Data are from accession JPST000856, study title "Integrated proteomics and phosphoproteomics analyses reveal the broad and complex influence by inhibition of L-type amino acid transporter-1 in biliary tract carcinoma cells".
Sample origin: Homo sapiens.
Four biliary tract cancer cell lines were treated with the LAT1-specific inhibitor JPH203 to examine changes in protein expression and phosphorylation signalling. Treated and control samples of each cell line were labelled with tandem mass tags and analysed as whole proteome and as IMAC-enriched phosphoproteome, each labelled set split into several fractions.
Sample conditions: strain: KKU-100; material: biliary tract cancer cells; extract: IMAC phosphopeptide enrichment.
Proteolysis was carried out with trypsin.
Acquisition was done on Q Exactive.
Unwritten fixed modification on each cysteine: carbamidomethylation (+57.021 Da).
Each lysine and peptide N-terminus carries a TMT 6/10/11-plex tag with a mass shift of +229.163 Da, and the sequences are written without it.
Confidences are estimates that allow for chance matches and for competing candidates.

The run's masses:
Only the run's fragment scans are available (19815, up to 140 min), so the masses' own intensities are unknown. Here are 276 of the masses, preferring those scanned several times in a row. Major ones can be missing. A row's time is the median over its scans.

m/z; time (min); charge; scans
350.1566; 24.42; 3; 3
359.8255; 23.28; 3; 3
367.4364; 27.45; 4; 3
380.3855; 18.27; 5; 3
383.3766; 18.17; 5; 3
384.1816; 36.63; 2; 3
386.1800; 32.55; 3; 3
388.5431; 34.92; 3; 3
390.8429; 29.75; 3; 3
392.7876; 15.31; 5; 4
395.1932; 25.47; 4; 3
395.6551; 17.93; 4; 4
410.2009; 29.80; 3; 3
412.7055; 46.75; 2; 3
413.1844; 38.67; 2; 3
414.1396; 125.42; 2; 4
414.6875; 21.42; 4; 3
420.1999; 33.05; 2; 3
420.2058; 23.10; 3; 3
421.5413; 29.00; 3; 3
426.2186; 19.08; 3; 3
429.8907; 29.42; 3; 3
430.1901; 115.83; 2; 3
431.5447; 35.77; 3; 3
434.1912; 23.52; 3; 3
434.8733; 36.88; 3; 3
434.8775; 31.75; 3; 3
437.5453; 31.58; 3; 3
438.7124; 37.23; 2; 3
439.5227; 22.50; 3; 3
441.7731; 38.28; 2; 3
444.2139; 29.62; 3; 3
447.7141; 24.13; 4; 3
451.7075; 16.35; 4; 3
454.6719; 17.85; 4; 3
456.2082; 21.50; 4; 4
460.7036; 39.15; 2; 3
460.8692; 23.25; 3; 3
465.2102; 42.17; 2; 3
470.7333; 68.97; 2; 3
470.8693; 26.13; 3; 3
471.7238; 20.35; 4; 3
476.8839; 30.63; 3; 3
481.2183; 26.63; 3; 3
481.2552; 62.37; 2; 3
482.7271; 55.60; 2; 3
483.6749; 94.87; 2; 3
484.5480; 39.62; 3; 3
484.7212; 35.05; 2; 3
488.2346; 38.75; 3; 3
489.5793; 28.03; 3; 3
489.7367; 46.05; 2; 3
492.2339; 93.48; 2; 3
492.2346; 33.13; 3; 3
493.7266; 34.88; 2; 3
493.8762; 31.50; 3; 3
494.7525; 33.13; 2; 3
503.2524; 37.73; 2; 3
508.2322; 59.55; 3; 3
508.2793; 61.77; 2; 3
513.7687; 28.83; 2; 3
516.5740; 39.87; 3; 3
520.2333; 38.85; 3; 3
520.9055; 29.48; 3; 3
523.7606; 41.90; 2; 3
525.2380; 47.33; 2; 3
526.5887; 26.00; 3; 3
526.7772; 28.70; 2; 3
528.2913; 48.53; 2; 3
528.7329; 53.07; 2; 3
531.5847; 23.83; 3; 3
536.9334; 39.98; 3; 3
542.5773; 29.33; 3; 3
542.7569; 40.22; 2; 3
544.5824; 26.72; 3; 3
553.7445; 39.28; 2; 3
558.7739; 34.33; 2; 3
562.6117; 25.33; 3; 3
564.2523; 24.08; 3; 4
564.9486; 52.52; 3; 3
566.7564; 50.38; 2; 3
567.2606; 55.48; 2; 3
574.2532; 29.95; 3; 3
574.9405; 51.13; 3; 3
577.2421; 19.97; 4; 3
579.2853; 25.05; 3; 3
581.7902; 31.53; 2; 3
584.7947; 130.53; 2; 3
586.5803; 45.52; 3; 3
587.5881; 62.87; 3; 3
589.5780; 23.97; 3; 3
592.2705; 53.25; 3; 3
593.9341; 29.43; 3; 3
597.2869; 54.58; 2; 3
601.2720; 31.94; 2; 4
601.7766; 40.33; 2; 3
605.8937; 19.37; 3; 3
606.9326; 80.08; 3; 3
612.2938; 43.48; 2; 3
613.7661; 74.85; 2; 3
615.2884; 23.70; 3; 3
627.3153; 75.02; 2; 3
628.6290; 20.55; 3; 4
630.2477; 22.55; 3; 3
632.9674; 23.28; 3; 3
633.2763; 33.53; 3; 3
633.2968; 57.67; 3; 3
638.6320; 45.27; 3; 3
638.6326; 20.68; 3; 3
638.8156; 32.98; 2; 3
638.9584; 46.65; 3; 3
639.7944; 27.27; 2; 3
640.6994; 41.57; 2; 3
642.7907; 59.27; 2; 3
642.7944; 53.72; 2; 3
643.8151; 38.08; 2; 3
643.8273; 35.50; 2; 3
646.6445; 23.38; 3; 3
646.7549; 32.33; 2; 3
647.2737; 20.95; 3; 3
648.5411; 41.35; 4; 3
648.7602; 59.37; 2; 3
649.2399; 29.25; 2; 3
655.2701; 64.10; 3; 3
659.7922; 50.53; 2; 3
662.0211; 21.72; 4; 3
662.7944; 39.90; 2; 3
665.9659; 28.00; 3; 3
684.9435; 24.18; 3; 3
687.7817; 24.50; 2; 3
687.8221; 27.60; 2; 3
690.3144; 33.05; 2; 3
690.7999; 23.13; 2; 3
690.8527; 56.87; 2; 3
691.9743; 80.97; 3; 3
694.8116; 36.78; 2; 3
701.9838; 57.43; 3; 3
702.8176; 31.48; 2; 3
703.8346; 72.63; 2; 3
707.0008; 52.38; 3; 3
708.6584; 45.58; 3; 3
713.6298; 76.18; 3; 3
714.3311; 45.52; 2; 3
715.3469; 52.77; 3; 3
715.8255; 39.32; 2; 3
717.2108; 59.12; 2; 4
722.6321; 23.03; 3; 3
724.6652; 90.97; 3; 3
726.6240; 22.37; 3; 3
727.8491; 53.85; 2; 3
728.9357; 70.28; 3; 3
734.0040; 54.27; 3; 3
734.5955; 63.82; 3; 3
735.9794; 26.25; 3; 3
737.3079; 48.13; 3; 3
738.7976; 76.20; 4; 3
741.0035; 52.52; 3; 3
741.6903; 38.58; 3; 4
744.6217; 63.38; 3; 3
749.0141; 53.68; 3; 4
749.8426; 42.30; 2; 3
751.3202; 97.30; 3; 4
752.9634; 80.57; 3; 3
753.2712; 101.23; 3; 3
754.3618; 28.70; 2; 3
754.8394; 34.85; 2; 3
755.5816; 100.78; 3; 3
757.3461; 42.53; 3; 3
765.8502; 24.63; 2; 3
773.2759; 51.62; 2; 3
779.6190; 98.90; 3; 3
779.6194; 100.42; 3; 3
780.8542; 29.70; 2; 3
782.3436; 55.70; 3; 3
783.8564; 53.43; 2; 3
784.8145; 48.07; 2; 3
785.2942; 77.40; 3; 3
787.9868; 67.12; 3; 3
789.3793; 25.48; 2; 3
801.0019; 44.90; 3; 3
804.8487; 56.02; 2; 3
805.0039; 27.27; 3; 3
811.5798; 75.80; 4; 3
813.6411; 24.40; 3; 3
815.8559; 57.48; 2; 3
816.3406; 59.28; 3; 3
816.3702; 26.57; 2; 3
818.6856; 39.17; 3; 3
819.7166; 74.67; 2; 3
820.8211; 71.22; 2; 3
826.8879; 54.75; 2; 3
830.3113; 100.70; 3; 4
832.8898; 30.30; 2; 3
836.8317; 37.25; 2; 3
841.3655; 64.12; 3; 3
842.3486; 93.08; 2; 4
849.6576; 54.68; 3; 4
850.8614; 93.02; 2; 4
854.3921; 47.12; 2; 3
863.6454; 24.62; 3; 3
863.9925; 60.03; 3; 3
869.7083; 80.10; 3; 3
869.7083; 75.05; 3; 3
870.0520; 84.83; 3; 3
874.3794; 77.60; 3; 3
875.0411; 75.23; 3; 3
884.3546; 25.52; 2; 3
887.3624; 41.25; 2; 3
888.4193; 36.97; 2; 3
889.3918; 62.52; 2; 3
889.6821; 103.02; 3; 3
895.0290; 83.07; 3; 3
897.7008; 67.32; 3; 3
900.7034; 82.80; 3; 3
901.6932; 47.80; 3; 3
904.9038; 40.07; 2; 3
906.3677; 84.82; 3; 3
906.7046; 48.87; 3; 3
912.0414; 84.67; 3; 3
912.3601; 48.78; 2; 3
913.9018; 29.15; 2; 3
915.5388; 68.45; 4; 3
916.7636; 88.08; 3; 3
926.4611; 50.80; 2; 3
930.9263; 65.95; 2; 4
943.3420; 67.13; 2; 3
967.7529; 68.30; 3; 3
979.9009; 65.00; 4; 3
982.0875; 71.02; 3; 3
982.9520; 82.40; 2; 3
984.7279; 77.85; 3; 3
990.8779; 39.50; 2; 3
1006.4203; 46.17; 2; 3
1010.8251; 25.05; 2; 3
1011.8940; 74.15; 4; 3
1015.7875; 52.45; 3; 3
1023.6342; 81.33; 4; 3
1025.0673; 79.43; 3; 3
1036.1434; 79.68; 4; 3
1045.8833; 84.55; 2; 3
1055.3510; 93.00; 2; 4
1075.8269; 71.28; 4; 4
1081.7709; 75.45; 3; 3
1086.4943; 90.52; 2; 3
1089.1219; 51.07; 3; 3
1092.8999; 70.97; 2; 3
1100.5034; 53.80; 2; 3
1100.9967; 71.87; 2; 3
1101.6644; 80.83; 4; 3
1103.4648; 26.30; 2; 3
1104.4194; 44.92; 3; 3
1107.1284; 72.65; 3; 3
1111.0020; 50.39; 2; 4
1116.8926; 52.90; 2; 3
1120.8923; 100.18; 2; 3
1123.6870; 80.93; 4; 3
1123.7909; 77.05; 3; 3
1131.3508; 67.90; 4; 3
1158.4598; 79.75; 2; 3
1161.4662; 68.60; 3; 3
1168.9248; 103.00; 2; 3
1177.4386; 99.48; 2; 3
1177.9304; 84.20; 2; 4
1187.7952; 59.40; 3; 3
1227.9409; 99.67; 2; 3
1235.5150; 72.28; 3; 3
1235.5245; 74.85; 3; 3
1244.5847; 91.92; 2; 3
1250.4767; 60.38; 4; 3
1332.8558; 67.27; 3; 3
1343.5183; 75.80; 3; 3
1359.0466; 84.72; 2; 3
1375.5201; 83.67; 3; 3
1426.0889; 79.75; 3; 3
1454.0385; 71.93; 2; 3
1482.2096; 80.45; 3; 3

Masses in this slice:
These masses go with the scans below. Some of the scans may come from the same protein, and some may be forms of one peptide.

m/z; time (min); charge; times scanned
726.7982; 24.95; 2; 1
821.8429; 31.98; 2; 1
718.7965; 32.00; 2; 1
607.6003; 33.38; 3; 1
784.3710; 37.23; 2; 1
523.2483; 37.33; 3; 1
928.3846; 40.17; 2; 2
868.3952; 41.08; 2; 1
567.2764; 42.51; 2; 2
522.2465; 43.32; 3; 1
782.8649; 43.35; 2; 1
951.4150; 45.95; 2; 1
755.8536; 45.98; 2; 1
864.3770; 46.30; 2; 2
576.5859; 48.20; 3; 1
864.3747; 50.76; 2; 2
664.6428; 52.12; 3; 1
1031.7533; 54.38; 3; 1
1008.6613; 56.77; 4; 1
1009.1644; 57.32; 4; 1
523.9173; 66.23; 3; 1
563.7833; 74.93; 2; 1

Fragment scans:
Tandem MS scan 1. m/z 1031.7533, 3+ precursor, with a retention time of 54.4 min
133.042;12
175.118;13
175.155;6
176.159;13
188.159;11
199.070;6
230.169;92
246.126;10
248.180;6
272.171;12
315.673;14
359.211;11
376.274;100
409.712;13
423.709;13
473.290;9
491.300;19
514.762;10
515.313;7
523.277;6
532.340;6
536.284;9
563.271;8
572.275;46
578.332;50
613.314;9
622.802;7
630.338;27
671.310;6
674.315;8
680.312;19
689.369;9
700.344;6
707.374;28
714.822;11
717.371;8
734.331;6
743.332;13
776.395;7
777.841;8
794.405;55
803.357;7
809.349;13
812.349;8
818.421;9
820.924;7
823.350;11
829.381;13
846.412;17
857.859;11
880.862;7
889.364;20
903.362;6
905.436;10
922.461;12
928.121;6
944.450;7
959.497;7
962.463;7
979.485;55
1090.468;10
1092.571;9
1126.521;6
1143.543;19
Sequences that fit:
1. ERDSELS(+79.97)DTDS(+79.97)GCCLGQSESDK (prob. 98%)
Protein: E3 ubiquitin-protein ligase UHRF1 (UHRF1, Q96T88)
Annotation: 376.27: y1 +K, 491.30: y2 +D, 578.33: y3 +S, 707.37: y4 +E, 794.41: y5 +S, 922.46: y6 +Q, 979.49: y7 +G, 1092.57: y8 +L, 359.21: b1 +E, 515.31: b2 +R, 630.34: b3 +D, 315.67: b3 2+, 717.37: b4 +S, 846.41: b5 +E, 423.71: b5 2+, 959.50: b6 +L, 473.29: y2-H2O, 689.37: y4-H2O, 776.40: y5-H2O, 905.44: y6-NH3, 962.46: y7-NH3, 613.31: b3-NH3, 700.34: b4-NH3, 829.38: b5-NH3, 514.76: b7-H3PO4 2+, 1143.54: b8-H3PO4, 572.28: b8-H3PO4 2+, 622.80: b9-H3PO4 2+, 680.31: b10-H3PO4 2+, 818.42: a5, 133.04: imm(C(cam)), 230.17: tag ion

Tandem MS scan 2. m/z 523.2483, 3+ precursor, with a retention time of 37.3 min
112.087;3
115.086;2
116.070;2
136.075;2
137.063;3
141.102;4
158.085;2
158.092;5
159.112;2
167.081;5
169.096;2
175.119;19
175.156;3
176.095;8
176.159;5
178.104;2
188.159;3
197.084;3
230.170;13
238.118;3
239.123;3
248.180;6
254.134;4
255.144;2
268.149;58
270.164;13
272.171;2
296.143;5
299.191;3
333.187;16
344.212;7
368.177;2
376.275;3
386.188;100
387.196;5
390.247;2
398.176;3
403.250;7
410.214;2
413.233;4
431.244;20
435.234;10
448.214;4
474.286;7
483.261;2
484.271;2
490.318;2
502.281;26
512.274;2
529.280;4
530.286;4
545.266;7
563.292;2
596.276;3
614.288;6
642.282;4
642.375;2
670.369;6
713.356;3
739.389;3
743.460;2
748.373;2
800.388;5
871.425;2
Sequences that fit:
1. NSAPASVS(+79.97)PDGTR (prob. 98%)
Protein: Dedicator of cytokinesis protein 4 (DOCK4, Q8N1I0)
Annotation: 175.12: y1 +R, 333.19: y3 +GT, 448.21: y4 +D, 545.27: y5 +P, 344.21: b1 +N, 431.24: b2 +S, 502.28: b3 +A, 670.37: b5 +PA, 158.09: y1-NH3, 614.29: y6-H3PO4, 713.36: y7-H3PO4, 800.39: y8-H3PO4, 871.43: y9-H3PO4, 413.23: b2-H2O, 484.27: b3-H2O, 739.39: b6-H2O, 403.25: a2, 474.29: a3, 642.38: a5, 112.09: imm(R-NH3), 230.17: tag ion

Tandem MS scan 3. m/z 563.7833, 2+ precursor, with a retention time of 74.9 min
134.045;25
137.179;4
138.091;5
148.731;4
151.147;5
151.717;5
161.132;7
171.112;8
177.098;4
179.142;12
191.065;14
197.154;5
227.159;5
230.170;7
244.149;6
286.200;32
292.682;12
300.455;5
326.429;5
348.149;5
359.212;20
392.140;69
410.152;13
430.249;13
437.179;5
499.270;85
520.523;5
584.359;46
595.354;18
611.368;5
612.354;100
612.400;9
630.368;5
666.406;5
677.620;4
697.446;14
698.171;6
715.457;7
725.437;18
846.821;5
Sequences that fit:
1. EAS(+79.97)ILLGD (prob. 99%)
Protein: Exosome complex component RRP41 (EXOSC4, Q9NPD3)
Annotation: 134.05: y1 +D, 191.07: y2 +G, 359.21: b1 +E, 430.25: b2 +A, 499.27: b3-H3PO4, 612.35: b4-H3PO4, 725.44: b5-H3PO4, 171.11: int(LG), 230.17: tag ion

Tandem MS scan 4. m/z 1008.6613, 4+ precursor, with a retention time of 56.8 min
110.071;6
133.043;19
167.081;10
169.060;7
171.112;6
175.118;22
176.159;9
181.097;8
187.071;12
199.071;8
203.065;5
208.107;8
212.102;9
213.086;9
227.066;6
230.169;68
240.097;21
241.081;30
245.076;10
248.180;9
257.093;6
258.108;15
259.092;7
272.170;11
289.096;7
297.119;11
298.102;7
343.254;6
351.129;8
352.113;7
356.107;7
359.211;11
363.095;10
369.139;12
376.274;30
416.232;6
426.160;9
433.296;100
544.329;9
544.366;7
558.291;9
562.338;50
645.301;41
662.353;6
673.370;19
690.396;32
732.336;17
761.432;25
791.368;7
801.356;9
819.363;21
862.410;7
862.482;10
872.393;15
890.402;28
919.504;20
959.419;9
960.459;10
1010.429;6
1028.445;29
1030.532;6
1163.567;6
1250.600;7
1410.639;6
Sequences that fit:
1. EGGGDSSAS(+79.97)S(+79.97)PTEEEQEQGEIGACSDEGTAQEGK (prob. 75%)
2. EGGGDSSASS(+79.97)PT(+79.97)EEEQEQGEIGACSDEGTAQEGK (prob. 20%)
Protein: MARCKS-related protein (MARCKSL1, P49006)
Annotation (top candidate): 376.27: y1 +K, 433.30: y2 +G, 562.34: y3 +E, 690.40: y4 +Q, 761.43: y5 +A, 862.48: y6 +T, 919.50: y7 +G, 1163.57: y9 +DE, 1250.60: y10 +S, 1410.64: y11 +C, 359.21: b1 +E, 416.23: b2 +G, 645.30: b5 +GGD, 732.34: b6 +S, 819.36: b7 +S, 890.40: b8 +A, 544.33: y3-H2O, 673.37: y4-NH3, 1030.53: y8-H2O, 801.36: b7-H2O, 872.39: b8-H2O, 959.42: b9-H3PO4, 791.37: a7, 862.41: a8, 169.06: int(GE-H2O), 171.11: int(IG), 187.07: int(GE), 203.07: int(DS), 227.07: int(DE-H2O), 240.10: int(EQ-H2O), 241.08: int(EE-H2O), 245.08: int(DE), 258.11: int(EQ), 259.09: int(EE), 289.10: int(GAC), 363.10: int(CSD), 133.04: imm(C(cam)), 230.17: tag ion

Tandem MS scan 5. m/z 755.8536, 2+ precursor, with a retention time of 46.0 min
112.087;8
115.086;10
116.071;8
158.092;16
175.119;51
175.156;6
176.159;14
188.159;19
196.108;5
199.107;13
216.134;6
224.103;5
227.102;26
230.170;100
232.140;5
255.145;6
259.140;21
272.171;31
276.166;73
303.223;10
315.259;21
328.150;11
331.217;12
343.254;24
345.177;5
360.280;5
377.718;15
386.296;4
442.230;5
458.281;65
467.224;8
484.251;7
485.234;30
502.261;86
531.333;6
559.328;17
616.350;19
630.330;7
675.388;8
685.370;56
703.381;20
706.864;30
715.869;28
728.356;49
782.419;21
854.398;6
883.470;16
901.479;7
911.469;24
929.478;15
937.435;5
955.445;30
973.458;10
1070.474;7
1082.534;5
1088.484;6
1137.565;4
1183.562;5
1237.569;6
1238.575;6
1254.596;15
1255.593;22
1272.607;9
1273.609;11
Sequences that fit:
1. LDTGS(+79.97)PEPETR (prob. 99%)
Protein: Little elongation complex subunit 1 (ICE1, Q9Y2F5)
Annotation: 175.12: y1 +R, 276.17: y2 +T, 502.26: y4 +PE, 728.36: y6 +PE, 343.25: b1 +L, 458.28: b2 +D, 559.33: b3 +T, 616.35: b4 +G, 158.09: y1-NH3, 259.14: y2-NH3, 484.25: y4-H2O, 485.23: y4-NH3, 854.40: y8-H3PO4, 955.45: y9-H3PO4, 1070.47: y10-H3PO4, 685.37: b5-H3PO4, 782.42: b6-H3PO4, 911.47: b7-H3PO4, 1088.48: b8-H2O, 1137.57: b9-H3PO4, 315.26: a1, 531.33: a3, 706.86: p-H3PO4 2+, 199.11: int(PE-CO), 227.10: int(PE), 328.15: int(PET), 112.09: imm(R-NH3), 230.17: tag ion

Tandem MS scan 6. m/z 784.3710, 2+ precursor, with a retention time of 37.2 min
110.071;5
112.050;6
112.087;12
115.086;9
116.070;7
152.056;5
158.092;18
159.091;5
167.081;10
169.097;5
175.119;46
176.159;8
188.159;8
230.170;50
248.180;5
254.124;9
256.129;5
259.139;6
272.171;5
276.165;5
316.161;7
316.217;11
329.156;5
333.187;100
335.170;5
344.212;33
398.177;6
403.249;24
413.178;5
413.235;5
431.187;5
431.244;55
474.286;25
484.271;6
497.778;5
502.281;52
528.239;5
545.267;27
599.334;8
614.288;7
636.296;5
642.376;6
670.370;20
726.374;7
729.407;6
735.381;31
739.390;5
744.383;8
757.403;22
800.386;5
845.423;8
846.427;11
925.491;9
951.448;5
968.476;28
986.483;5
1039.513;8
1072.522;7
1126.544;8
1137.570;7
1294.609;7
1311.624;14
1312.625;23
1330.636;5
The same neutral mass as scan 2, at another charge and at about the same time. Recurring here: that scan's b1, b2, b3, b5, y1, y3 and y5.
Sequences that fit:
1. NSAPASVS(+79.97)PDGTR (prob. 99%)
Protein: Dedicator of cytokinesis protein 4 (DOCK4, Q8N1I0)
Annotation: 175.12: y1 +R, 276.17: y2 +T, 333.19: y3 +G, 545.27: y5 +PD, 344.21: b1 +N, 431.24: b2 +S, 502.28: b3 +A, 599.33: b4 +P, 670.37: b5 +A, 757.40: b6 +S, 158.09: y1-NH3, 259.14: y2-NH3, 316.16: y3-NH3, 431.19: y4-NH3, 528.24: y5-NH3, 614.29: y6-H3PO4, 800.39: y8-H3PO4, 968.48: y10-H3PO4, 1039.51: y11-H3PO4, 1126.54: y12-H3PO4, 413.24: b2-H2O, 484.27: b3-H2O, 739.39: b6-H2O, 925.49: b8-H3PO4, 1137.57: b10-H3PO4, 316.22: a1, 403.25: a2, 474.29: a3, 642.38: a5, 729.41: a6, 735.38: p-H3PO4 2+, 169.10: int(AP), 256.13: int(SAP), 112.09: imm(R-NH3), 230.17: tag ion

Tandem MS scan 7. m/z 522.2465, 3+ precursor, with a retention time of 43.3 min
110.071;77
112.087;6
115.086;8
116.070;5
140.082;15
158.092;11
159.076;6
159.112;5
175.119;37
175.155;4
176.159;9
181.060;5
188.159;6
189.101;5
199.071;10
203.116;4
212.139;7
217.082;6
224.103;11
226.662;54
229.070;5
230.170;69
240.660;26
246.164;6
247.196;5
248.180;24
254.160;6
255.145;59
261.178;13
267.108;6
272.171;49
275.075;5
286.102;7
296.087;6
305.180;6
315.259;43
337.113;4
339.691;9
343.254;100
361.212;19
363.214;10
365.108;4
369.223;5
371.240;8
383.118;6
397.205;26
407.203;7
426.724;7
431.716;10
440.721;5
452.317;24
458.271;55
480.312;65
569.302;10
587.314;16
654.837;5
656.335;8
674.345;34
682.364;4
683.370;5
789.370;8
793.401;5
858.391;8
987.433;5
Sequences that fit:
1. LHES(+79.97)DSESVPR (prob. 99%)
Protein: Kinectin (KTN1, Q86UP2)
Annotation: 175.12: y1 +R, 272.17: y2 +P, 371.24: y3 +V, 458.27: y4 +S, 587.31: y5 +E, 674.35: y6 +S, 789.37: y7 +D, 343.25: b1 +L, 480.31: b2 +H, 240.66: b2 2+, 305.18: b3 2+ +E, 158.09: y1-NH3, 254.16: y2-H2O, 255.15: y2-NH3, 569.30: y5-H2O, 656.34: y6-H2O, 858.39: y8-H3PO4, 987.43: y9-H3PO4, 339.69: b4-H3PO4 2+, 793.40: b5-H3PO4, 397.21: b5-H3PO4 2+, 440.72: b6-H3PO4 2+, 315.26: a1, 452.32: a2, 199.07: int(SE-H2O), 217.08: int(SE), 267.11: int(HE), 110.07: imm(H), 112.09: imm(R-NH3), 230.17: tag ion

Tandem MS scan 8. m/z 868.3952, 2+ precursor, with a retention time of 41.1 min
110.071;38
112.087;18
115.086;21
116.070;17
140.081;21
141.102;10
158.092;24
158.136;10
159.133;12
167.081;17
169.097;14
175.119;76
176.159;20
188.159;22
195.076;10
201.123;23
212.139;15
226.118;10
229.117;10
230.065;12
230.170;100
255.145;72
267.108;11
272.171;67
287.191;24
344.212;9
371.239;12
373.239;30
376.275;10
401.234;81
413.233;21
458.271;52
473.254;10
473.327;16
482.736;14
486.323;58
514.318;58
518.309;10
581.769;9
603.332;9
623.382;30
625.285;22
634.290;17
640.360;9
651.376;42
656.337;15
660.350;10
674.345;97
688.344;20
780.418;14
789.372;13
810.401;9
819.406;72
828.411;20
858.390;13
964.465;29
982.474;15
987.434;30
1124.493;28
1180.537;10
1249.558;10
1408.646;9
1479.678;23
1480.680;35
Against scan 7, this peptide measures about 171.06 Da heavier. Recurring here: that scan's y1, y2, y3, y4, y6 and y7. Shifted by that mass: scan 7's b1 to 514.32 (b3 here), b2 to 651.38 (b4 here).
Sequences that fit:
1. GNLHES(+79.97)DSESVPR (prob. 99%)
Protein: Kinectin (KTN1, Q86UP2)
Annotation: 175.12: y1 +R, 272.17: y2 +P, 371.24: y3 +V, 458.27: y4 +S, 674.35: y6 +SE, 789.37: y7 +D, 287.19: b1 +G, 401.23: b2 +N, 514.32: b3 +L, 651.38: b4 +H, 780.42: b5 +E, 158.09: y1-NH3, 255.15: y2-NH3, 656.34: y6-H2O, 858.39: y8-H3PO4, 987.43: y9-H3PO4, 1124.49: y10-H3PO4, 964.47: b7-H3PO4, 482.74: b7-H3PO4 2+, 1180.54: b9-H3PO4, 634.29: b10-H3PO4 2+, 373.24: a2, 486.32: a3, 623.38: a4, 819.41: p-H3PO4 2+, 267.11: int(HE), 110.07: imm(H), 112.09: imm(R-NH3), 230.17: tag ion

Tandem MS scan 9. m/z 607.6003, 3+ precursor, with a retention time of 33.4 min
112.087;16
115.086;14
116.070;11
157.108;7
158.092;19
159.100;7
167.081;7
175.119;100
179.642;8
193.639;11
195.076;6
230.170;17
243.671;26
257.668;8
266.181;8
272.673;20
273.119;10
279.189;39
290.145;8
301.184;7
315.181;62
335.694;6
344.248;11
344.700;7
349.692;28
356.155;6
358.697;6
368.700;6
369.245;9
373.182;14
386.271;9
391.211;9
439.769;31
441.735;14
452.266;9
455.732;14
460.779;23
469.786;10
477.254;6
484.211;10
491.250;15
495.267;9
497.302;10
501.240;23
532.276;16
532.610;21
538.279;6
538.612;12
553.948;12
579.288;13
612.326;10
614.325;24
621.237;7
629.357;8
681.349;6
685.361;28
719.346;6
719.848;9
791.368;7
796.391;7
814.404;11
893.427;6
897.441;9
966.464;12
Sequences that fit:
1. RQDS(+79.97)M(+15.99)EALQM(+15.99)DR (prob. 99%)
Protein: TRAF3-interacting protein 1 (TRAF3IP1, Q8TDR0)
Annotation: 175.12: y1 +R, 290.15: y2 +D, 386.27: b1 +R, 193.64: b1 2+, 257.67: b2 2+ +Q, 629.36: b3 +D, 315.18: b3 2+, 157.11: y1-H2O, 158.09: y1-NH3, 273.12: y2-NH3, 373.18: y3-CH4SO, 501.24: y4-CH4SO, 614.33: y5-CH4SO, 685.36: y6-CH4SO, 814.40: y7-CH4SO, 497.30: b2-NH3, 612.33: b3-NH3, 349.69: b4-H3PO4 2+, 112.09: imm(R-NH3), 230.17: tag ion

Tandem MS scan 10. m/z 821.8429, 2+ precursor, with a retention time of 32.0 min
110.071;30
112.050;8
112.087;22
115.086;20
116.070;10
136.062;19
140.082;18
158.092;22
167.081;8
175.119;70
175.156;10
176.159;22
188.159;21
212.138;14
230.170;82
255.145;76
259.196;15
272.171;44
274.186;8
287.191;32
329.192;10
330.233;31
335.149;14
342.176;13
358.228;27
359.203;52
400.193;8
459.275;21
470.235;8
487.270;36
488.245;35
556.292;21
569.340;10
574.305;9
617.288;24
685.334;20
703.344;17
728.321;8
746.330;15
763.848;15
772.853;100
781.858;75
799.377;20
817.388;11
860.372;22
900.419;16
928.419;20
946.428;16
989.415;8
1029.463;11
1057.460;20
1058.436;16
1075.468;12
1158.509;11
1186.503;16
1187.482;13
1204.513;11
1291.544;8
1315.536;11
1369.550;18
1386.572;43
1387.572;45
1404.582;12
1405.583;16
Sequences that fit:
1. GAES(+79.97)ENEEESPR (prob. 99%)
Protein: Zinc finger protein 629 (ZNF629, Q9UEG4)
Annotation: 175.12: y1 +R, 272.17: y2 +P, 359.20: y3 +S, 488.25: y4 +E, 617.29: y5 +E, 746.33: y6 +E, 860.37: y7 +N, 989.42: y8 +E, 287.19: b1 +G, 358.23: b2 +A, 487.27: b3 +E, 158.09: y1-NH3, 255.15: y2-NH3, 342.18: y3-NH3, 470.24: y4-H2O, 728.32: y6-H2O, 1058.44: y9-H3PO4, 1187.48: y10-H3PO4, 556.29: b4-H3PO4, 685.33: b5-H3PO4, 799.38: b6-H3PO4, 928.42: b7-H3PO4, 1057.46: b8-H3PO4, 1186.50: b9-H3PO4, 259.20: a1, 330.23: a2, 459.28: a3, 772.85: p-H3PO4 2+, 112.09: imm(R-NH3), 230.17: tag ion

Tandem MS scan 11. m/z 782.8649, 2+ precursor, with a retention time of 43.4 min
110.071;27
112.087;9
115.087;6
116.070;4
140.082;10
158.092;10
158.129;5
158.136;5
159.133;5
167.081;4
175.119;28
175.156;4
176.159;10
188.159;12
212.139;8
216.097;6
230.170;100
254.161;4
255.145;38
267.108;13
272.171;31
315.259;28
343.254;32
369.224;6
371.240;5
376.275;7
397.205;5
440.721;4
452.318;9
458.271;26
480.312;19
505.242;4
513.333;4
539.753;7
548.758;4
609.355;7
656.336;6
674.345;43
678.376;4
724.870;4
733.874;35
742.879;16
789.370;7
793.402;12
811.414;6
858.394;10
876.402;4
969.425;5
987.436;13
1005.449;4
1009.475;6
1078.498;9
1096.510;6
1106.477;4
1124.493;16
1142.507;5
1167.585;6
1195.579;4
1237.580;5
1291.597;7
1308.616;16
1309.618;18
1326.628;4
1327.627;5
Same neutral mass as scan 7, in a different charge state and at about the same time. Shared peaks include that scan's b1, b2, y1, y2, y3, y4, y6 and y7.
Sequences that fit:
1. LHES(+79.97)DSESVPR (prob. 99%)
Protein: Kinectin (KTN1, Q86UP2)
Annotation: 175.12: y1 +R, 272.17: y2 +P, 371.24: y3 +V, 458.27: y4 +S, 674.35: y6 +SE, 789.37: y7 +D, 343.25: b1 +L, 480.31: b2 +H, 609.36: b3 +E, 158.09: y1-NH3, 254.16: y2-H2O, 255.15: y2-NH3, 656.34: y6-H2O, 858.39: y8-H3PO4, 987.44: y9-H3PO4, 1124.49: y10-H3PO4, 678.38: b4-H3PO4, 793.40: b5-H3PO4, 397.21: b5-H3PO4 2+, 440.72: b6-H3PO4 2+, 1009.48: b7-H3PO4, 505.24: b7-H3PO4 2+, 1096.51: b8-H3PO4, 548.76: b8-H3PO4 2+, 1195.58: b9-H3PO4, 315.26: a1, 452.32: a2, 733.87: p-H3PO4 2+, 267.11: int(HE), 110.07: imm(H), 112.09: imm(R-NH3), 230.17: tag ion

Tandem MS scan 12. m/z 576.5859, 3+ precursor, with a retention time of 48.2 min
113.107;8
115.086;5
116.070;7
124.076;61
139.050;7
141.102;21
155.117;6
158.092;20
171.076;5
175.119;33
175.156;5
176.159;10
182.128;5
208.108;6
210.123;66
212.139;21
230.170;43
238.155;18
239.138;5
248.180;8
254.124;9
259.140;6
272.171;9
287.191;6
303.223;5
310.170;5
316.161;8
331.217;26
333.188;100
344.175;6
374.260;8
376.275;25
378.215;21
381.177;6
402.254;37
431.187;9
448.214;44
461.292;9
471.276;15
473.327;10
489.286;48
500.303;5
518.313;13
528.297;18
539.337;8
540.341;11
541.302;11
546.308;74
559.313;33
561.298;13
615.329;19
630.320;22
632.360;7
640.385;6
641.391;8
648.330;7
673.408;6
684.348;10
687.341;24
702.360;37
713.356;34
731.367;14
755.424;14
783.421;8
Sequences that fit:
1. TASGS(+79.97)SVT(+79.97)SLDGTR (prob. 30%)
2. TASGSS(+79.97)VT(+79.97)SLDGTR (prob. 30%)
3. TASGS(+79.97)SVTS(+79.97)LDGTR (prob. 20%)
4. TASGSS(+79.97)VTS(+79.97)LDGTR (prob. 20%)
Protein: Protein NDRG1 (NDRG1, Q92597)
Annotation (top candidate): 175.12: y1 +R, 333.19: y3 +GT, 448.21: y4 +D, 561.30: y5 +L, 648.33: y6 +S, 331.22: b1 +T, 402.25: b2 +A, 489.29: b3 +S, 546.31: b4 +G, 158.09: y1-NH3, 259.14: y2-NH3, 316.16: y3-NH3, 431.19: y4-NH3, 630.32: y6-H2O, 731.37: y7-H3PO4, 471.28: b3-H2O, 528.30: b4-H2O, 615.33: b5-H3PO4, 702.36: b6-H3PO4, 303.22: a1, 374.26: a2, 461.29: a3, 518.31: a4, 230.17: tag ion

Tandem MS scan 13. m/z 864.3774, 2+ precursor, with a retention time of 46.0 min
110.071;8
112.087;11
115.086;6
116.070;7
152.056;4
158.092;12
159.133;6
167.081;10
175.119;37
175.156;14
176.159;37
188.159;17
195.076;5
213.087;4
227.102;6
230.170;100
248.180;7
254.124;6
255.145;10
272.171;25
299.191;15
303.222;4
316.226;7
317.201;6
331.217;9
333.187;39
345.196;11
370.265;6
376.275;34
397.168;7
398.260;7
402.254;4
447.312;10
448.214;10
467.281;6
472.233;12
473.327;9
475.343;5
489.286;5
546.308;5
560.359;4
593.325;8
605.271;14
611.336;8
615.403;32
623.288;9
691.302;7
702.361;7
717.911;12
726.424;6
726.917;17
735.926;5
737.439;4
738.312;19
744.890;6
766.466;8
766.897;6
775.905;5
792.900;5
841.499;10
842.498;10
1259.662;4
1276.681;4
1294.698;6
Sequences that fit:
1. TASGS(+79.97)SVT(+79.97)SLDGTR (prob. 25%)
2. TASGS(+79.97)SVTS(+79.97)LDGTR (prob. 25%)
3. TASGSS(+79.97)VT(+79.97)SLDGTR (prob. 15%)
4. TASGSS(+79.97)VTS(+79.97)LDGTR (prob. 15%)
5. another sequence or form (prob. 20%)
Protein: Protein NDRG1 (NDRG1, Q92597)
Annotation (top candidate): 175.12: y1 +R, 333.19: y3 +GT, 448.21: y4 +D, 331.22: b1 +T, 402.25: b2 +A, 489.29: b3 +S, 546.31: b4 +G, 158.09: y1-NH3, 702.36: b6-H3PO4, 303.22: a1, 112.09: imm(R-NH3), 230.17: tag ion

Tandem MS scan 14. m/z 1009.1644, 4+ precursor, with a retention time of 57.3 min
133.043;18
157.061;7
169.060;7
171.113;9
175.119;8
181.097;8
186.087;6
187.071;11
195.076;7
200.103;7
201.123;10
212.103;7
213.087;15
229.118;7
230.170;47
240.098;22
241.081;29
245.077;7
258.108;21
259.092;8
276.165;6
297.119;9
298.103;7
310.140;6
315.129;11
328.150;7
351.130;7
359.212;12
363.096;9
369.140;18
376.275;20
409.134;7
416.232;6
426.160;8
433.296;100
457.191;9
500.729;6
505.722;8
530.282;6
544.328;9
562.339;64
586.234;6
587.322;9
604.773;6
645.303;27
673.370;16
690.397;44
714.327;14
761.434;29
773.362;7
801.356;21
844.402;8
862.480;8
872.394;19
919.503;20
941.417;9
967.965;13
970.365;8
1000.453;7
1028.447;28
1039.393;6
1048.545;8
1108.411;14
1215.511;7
Sequences that fit:
1. EGGGDS(+79.97)SASS(+79.97)PTEEEQEQGEIGACSDEGTAQEGK via the M+2 peak (prob. 40%)
2. EGGGDS(+79.97)SAS(+79.97)SPTEEEQEQGEIGACSDEGTAQEGK via the M+2 peak (prob. 20%)
3. EGGGDSS(+79.97)ASS(+79.97)PTEEEQEQGEIGACSDEGTAQEGK via the M+2 peak (prob. 15%)
4. EGGGDSS(+79.97)AS(+79.97)SPTEEEQEQGEIGACSDEGTAQEGK via the M+2 peak (prob. 5%)
5. another sequence or form (prob. 20%)
Protein: MARCKS-related protein (MARCKSL1, P49006), if the peptide is right
Annotation (top candidate): 376.28: y1 +K, 433.30: y2 +G, 562.34: y3 +E, 690.40: y4 +Q, 761.43: y5 +A, 862.48: y6 +T, 919.50: y7 +G, 1048.55: y8 +E, 359.21: b1 +E, 416.23: b2 +G, 530.28: b4 +GG, 645.30: b5 +D, 970.37: b8 +S(+79.97)SA, 544.33: y3-H2O, 673.37: y4-NH3, 714.33: b6-H3PO4, 801.36: b7-H3PO4, 872.39: b8-H3PO4, 1039.39: b9-H2O, 169.06: int(GE-H2O), 171.11: int(IG), 186.09: int(QG), 187.07: int(GE), 200.10: int(AQ), 240.10: int(EQ-H2O), 241.08: int(EE-H2O), 245.08: int(DE), 258.11: int(EQ), 259.09: int(EE), 297.12: int(EQG-H2O), 310.14: int(PTE-H2O), 315.13: int(EQG), 328.15: int(PTE), 363.10: int(CSD), 457.19: int(PTEE), 586.23: int(PTEEE), 133.04: imm(C(cam)), 230.17: tag ion

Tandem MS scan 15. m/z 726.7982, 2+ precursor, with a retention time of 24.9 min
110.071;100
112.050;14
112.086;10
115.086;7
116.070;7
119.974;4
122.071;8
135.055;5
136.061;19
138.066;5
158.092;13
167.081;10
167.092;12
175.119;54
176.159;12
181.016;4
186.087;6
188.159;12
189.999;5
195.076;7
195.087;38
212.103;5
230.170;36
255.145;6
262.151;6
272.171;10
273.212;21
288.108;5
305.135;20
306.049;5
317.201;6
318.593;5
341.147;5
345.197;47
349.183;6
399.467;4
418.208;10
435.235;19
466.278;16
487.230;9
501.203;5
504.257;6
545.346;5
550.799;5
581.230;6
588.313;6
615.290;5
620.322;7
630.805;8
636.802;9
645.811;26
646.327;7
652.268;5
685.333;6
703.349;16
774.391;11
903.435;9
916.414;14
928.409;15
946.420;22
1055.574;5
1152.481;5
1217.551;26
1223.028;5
Sequences that fit:
1. DPSSSSS(+79.97)M(+15.99)SSR (prob. 45%)
2. DPSSSS(+79.97)SM(+15.99)SSR (prob. 30%)
3. DPS(+79.97)SSSSM(+15.99)SSR (prob. 5%)
4. another sequence or form (prob. 20%)
Protein: Roundabout homolog 1 (ROBO1, Q9Y6N7)
Annotation (top candidate): 175.12: y1 +R, 262.15: y2 +S, 349.18: y3 +S, 345.20: b1 +D, 703.35: b5, 158.09: y1-NH3, 652.27: y6-H3PO4, 685.33: b5-H2O, 317.20: a1, 112.09: imm(R-NH3), 230.17: tag ion

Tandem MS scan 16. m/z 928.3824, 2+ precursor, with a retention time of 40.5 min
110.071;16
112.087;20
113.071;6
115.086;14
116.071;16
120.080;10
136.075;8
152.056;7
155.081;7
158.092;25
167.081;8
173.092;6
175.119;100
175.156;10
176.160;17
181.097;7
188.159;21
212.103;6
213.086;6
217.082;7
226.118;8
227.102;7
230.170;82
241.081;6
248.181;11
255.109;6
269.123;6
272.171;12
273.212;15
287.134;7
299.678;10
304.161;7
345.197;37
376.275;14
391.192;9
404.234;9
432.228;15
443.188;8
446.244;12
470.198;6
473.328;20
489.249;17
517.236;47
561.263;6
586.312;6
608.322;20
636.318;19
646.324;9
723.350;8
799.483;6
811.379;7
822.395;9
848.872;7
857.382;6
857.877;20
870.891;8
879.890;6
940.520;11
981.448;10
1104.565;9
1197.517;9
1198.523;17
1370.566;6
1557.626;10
Sequences that fit:
1. DSGFSSGNTDTS(+79.97)SER (prob. 60%)
2. DSGFSSGNTDT(+79.97)SSER (prob. 35%)
Protein: Mitogen-activated protein kinase kinase kinase 20 (MAP3K20, Q9NYL2)
Annotation (top candidate): 175.12: y1 +R, 304.16: y2 +E, 391.19: y3 +S, 345.20: b1 +D, 432.23: b2 +S, 489.25: b3 +G, 636.32: b4 +F, 723.35: b5 +S, 981.45: b8 +SGN, 1197.52: b10 +TD, 158.09: y1-NH3, 287.13: y2-NH3, 561.26: y5-H3PO4, 404.23: a2, 608.32: a4, 112.09: imm(R-NH3), 120.08: imm(F), 230.17: tag ion

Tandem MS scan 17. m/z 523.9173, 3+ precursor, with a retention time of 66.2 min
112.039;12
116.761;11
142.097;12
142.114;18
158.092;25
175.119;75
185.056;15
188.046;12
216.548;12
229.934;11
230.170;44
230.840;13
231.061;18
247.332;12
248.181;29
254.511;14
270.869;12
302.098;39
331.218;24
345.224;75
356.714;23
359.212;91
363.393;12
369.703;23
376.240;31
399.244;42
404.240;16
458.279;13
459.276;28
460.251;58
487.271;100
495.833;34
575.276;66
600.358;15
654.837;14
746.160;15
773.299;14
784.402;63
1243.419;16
Sequences that fit:
1. EQIS(+79.97)DIDDAVR (prob. 99%)
Protein: Activated RNA polymerase II transcriptional coactivator p15 (SUB1, P53999)
Annotation: 175.12: y1 +R, 345.22: y3 +AV, 460.25: y4 +D, 575.28: y5 +D, 359.21: b1 +E, 487.27: b2 +Q, 600.36: b3 +I, 158.09: y1-NH3, 784.40: b5-H3PO4, 331.22: a1, 459.28: a2, 231.06: int(DD), 302.10: int(DDA), 230.17: tag ion

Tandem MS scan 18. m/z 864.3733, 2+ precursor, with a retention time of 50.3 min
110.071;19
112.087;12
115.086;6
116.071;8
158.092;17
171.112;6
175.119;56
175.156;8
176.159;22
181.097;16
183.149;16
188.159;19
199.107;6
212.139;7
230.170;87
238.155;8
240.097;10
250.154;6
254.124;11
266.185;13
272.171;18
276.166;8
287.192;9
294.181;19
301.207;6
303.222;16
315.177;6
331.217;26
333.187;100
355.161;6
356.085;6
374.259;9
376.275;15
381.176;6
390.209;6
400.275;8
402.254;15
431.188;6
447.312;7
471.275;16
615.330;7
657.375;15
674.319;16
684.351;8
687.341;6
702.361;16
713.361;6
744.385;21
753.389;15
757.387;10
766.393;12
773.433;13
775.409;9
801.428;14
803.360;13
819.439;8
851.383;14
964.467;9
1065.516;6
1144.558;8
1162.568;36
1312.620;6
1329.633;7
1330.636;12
Sequences that fit:
1. TAS(+79.97)GSSVTS(+79.97)LDGTR (prob. 35%)
2. TAS(+79.97)GSSVT(+79.97)SLDGTR (prob. 30%)
3. TASGSSVT(+79.97)S(+79.97)LDGTR (prob. 10%)
4. TASGSS(+79.97)VTS(+79.97)LDGTR (prob. 5%)
5. another sequence or form (prob. 20%)
Protein: Protein NDRG1 (NDRG1, Q92597), if the peptide is right
Annotation (top candidate): 175.12: y1 +R, 276.17: y2 +T, 333.19: y3 +G, 331.22: b1 +T, 402.25: b2 +A, 158.09: y1-NH3, 315.18: y3-H2O, 431.19: y4-NH3, 471.28: b3-H3PO4, 615.33: b5-H3PO4, 702.36: b6-H3PO4, 801.43: b7-H3PO4, 303.22: a1, 374.26: a2, 112.09: imm(R-NH3), 230.17: tag ion

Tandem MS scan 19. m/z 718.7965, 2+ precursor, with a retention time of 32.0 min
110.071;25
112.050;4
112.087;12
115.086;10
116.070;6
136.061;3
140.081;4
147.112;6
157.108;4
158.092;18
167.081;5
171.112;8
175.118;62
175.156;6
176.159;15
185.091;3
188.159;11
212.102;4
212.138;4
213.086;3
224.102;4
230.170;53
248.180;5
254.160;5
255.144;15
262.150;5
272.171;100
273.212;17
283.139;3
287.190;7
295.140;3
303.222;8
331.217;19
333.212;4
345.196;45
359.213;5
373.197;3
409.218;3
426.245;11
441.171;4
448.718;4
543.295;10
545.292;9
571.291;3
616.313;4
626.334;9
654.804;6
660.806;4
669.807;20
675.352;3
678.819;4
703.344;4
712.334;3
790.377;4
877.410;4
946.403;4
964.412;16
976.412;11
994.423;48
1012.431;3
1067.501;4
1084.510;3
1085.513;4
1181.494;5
Sequences that fit:
1. DPSSSSSMS(+79.97)SR (prob. 70%)
2. DPSSSSSMSS(+79.97)R (prob. 15%)
3. DPSSSSS(+79.97)MSSR (prob. 5%)
Protein: Roundabout homolog 1 (ROBO1, Q9Y6N7)
Annotation (top candidate): 175.12: y1 +R, 262.15: y2 +S, 345.20: b1 +D, 616.31: b4 +PSS, 703.34: b5 +S, 790.38: b6 +S, 877.41: b7 +S, 157.11: y1-H2O, 158.09: y1-NH3, 994.42: y10-H3PO4, 675.35: a5, 669.81: p-H3PO4 2+, 112.09: imm(R-NH3), 230.17: tag ion

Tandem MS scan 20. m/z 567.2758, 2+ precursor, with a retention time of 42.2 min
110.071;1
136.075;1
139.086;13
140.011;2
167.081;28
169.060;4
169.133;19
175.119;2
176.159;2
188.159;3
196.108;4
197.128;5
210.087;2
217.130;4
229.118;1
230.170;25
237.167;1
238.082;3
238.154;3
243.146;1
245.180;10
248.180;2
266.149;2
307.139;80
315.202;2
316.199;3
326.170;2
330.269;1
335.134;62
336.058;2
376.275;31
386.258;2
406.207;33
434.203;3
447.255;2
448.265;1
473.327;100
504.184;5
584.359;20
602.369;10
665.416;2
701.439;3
Sequences that fit: no reliable match

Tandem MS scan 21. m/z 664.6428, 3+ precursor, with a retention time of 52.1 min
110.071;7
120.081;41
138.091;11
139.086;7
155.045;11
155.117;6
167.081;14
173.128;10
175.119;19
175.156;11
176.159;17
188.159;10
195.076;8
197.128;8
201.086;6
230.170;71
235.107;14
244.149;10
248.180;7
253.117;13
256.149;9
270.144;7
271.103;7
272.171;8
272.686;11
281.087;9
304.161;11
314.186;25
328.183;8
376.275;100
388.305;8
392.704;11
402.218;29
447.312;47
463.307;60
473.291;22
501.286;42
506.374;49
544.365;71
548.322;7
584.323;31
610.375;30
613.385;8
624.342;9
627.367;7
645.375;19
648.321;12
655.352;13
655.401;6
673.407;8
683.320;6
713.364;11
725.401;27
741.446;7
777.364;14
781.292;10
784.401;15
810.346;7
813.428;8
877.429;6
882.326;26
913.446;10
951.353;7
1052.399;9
Sequences that fit:
1. GDVT(+79.97)AEEAAGAS(+79.97)PAK (prob. 99%)
Protein: MARCKS-related protein (MARCKSL1, P49006)
Annotation: 376.28: y1 +K, 447.31: y2 +A, 544.37: y3 +P, 272.69: y3 2+, 402.22: b2 +GD, 501.29: b3 +V, 613.39: y4-H3PO4, 741.45: y6-H3PO4, 584.32: b4-H3PO4, 784.40: b6-H3PO4, 913.45: b7-H3PO4, 473.29: a3, 230.17: tag ion

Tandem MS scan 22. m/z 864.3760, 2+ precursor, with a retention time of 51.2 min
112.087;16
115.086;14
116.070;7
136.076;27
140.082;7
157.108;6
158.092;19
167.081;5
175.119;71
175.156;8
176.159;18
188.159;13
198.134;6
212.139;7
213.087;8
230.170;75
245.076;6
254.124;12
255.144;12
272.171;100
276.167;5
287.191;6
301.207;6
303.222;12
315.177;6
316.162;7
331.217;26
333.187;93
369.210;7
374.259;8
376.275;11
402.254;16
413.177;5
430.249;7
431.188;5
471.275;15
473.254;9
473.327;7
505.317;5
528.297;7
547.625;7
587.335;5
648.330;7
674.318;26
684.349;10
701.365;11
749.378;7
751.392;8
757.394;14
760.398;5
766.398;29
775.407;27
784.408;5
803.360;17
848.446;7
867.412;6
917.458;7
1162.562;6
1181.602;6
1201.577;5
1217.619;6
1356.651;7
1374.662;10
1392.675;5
Sequences that fit:
1. TAS(+79.97)GSS(+79.97)VTSLDGTR (prob. 70%)
2. TAS(+79.97)GS(+79.97)SVTSLDGTR (prob. 25%)
3. TASGS(+79.97)S(+79.97)VTSLDGTR (prob. 5%)
Protein: Protein NDRG1 (NDRG1, Q92597)
Annotation (top candidate): 175.12: y1 +R, 276.17: y2 +T, 333.19: y3 +G, 648.33: y6 +SLD, 749.38: y7 +T, 848.45: y8 +V, 331.22: b1 +T, 402.25: b2 +A, 157.11: y1-H2O, 158.09: y1-NH3, 315.18: y3-H2O, 316.16: y3-NH3, 431.19: y4-NH3, 471.28: b3-H3PO4, 528.30: b4-H3PO4, 303.22: a1, 374.26: a2, 112.09: imm(R-NH3), 230.17: tag ion

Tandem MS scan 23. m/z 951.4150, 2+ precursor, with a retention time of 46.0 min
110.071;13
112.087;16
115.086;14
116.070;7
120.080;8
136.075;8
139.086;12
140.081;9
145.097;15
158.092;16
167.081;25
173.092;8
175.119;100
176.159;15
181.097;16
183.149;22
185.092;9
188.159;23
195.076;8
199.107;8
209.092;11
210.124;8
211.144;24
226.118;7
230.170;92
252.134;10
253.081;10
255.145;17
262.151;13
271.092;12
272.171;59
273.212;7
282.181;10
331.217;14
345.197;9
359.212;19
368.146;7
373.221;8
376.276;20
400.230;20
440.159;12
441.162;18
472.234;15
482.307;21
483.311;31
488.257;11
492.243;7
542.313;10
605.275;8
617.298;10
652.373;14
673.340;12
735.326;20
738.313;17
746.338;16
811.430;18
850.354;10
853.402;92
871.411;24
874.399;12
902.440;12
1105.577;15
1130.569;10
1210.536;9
Sequences that fit:
1. EEEEQQEGGFAS(+79.97)PR (prob. 90%)
Protein: E3 ubiquitin-protein ligase UHRF1 (UHRF1, Q96T88)
Annotation: 175.12: y1 +R, 272.17: y2 +P, 359.21: b1 +E, 488.26: b2 +E, 617.30: b3 +E, 746.34: b4 +E, 874.40: b5 +Q, 158.09: y1-NH3, 255.15: y2-NH3, 673.34: y7-H3PO4, 331.22: a1, 112.09: imm(R-NH3), 120.08: imm(F), 230.17: tag ion

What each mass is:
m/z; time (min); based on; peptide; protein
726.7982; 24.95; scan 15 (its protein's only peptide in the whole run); DPSSSSS(+79.97)M(+15.99)SSR (site uncertain); ROBO1 (rests on one peptide)
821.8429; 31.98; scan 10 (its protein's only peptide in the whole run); GAES(+79.97)ENEEESPR; ZNF629 (rests on one peptide)
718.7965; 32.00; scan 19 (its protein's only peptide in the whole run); DPSSSSSMS(+79.97)SR (site uncertain); ROBO1 (rests on one peptide)
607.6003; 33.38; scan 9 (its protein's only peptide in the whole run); RQDS(+79.97)M(+15.99)EALQM(+15.99)DR; TRAF3IP1 (rests on one peptide)
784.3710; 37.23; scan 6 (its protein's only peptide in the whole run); NSAPASVS(+79.97)PDGTR; DOCK4 (rests on one peptide)
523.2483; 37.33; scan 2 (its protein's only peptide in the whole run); NSAPASVS(+79.97)PDGTR; DOCK4 (rests on one peptide)
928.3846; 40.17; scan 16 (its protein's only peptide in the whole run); DSGFSSGNTDTS(+79.97)SER (site uncertain); MAP3K20 (rests on one peptide)
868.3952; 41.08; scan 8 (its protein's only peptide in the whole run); GNLHES(+79.97)DSESVPR; KTN1 (rests on one peptide)
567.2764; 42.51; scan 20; unknown; -
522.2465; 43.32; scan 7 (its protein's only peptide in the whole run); LHES(+79.97)DSESVPR; KTN1 (rests on one peptide)
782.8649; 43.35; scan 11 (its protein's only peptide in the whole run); LHES(+79.97)DSESVPR; KTN1 (rests on one peptide)
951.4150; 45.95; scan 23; EEEEQQEGGFAS(+79.97)PR; UHRF1
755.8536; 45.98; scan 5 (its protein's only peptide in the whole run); LDTGS(+79.97)PEPETR; ICE1 (rests on one peptide)
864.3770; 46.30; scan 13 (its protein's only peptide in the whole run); TASGS(+79.97)SVT(+79.97)SLDGTR (site uncertain); NDRG1 (rests on one peptide)
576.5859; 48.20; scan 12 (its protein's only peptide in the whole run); TASGS(+79.97)SVT(+79.97)SLDGTR (site uncertain); NDRG1 (rests on one peptide)
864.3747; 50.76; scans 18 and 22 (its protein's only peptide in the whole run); TAS(+79.97)GSS(+79.97)VTSLDGTR (site uncertain); NDRG1 (rests on one peptide)
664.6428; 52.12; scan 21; GDVT(+79.97)AEEAAGAS(+79.97)PAK; MARCKSL1
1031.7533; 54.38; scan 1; ERDSELS(+79.97)DTDS(+79.97)GCCLGQSESDK; UHRF1
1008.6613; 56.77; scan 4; EGGGDSSAS(+79.97)S(+79.97)PTEEEQEQGEIGACSDEGTAQEGK (site uncertain); MARCKSL1
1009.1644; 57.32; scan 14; EGGGDS(+79.97)SASS(+79.97)PTEEEQEQGEIGACSDEGTAQEGK via the M+2 peak (only a guess); MARCKSL1, if the peptide is right
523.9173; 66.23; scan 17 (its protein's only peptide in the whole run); EQIS(+79.97)DIDDAVR; SUB1 (rests on one peptide)
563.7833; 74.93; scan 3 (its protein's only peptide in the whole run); EAS(+79.97)ILLGD; EXOSC4 (rests on one peptide)

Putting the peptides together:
- Scans 1 and 23: 2 peptides of E3 ubiquitin-protein ligase UHRF1 (UHRF1, Q96T88). These scans cover residues 85-106 and 628-641 of its 793 residues.
- Scans 4 and 21: 2 peptides of MARCKS-related protein (MARCKSL1, P49006). These scans cover residues 11-25 and 111-144 of its 195 residues. Scan 14 may belong here too.
- Scans 7, 8 and 11: 2 peptides of Kinectin (KTN1, Q86UP2). These scans cover residues 70-82 of its 1357 residues.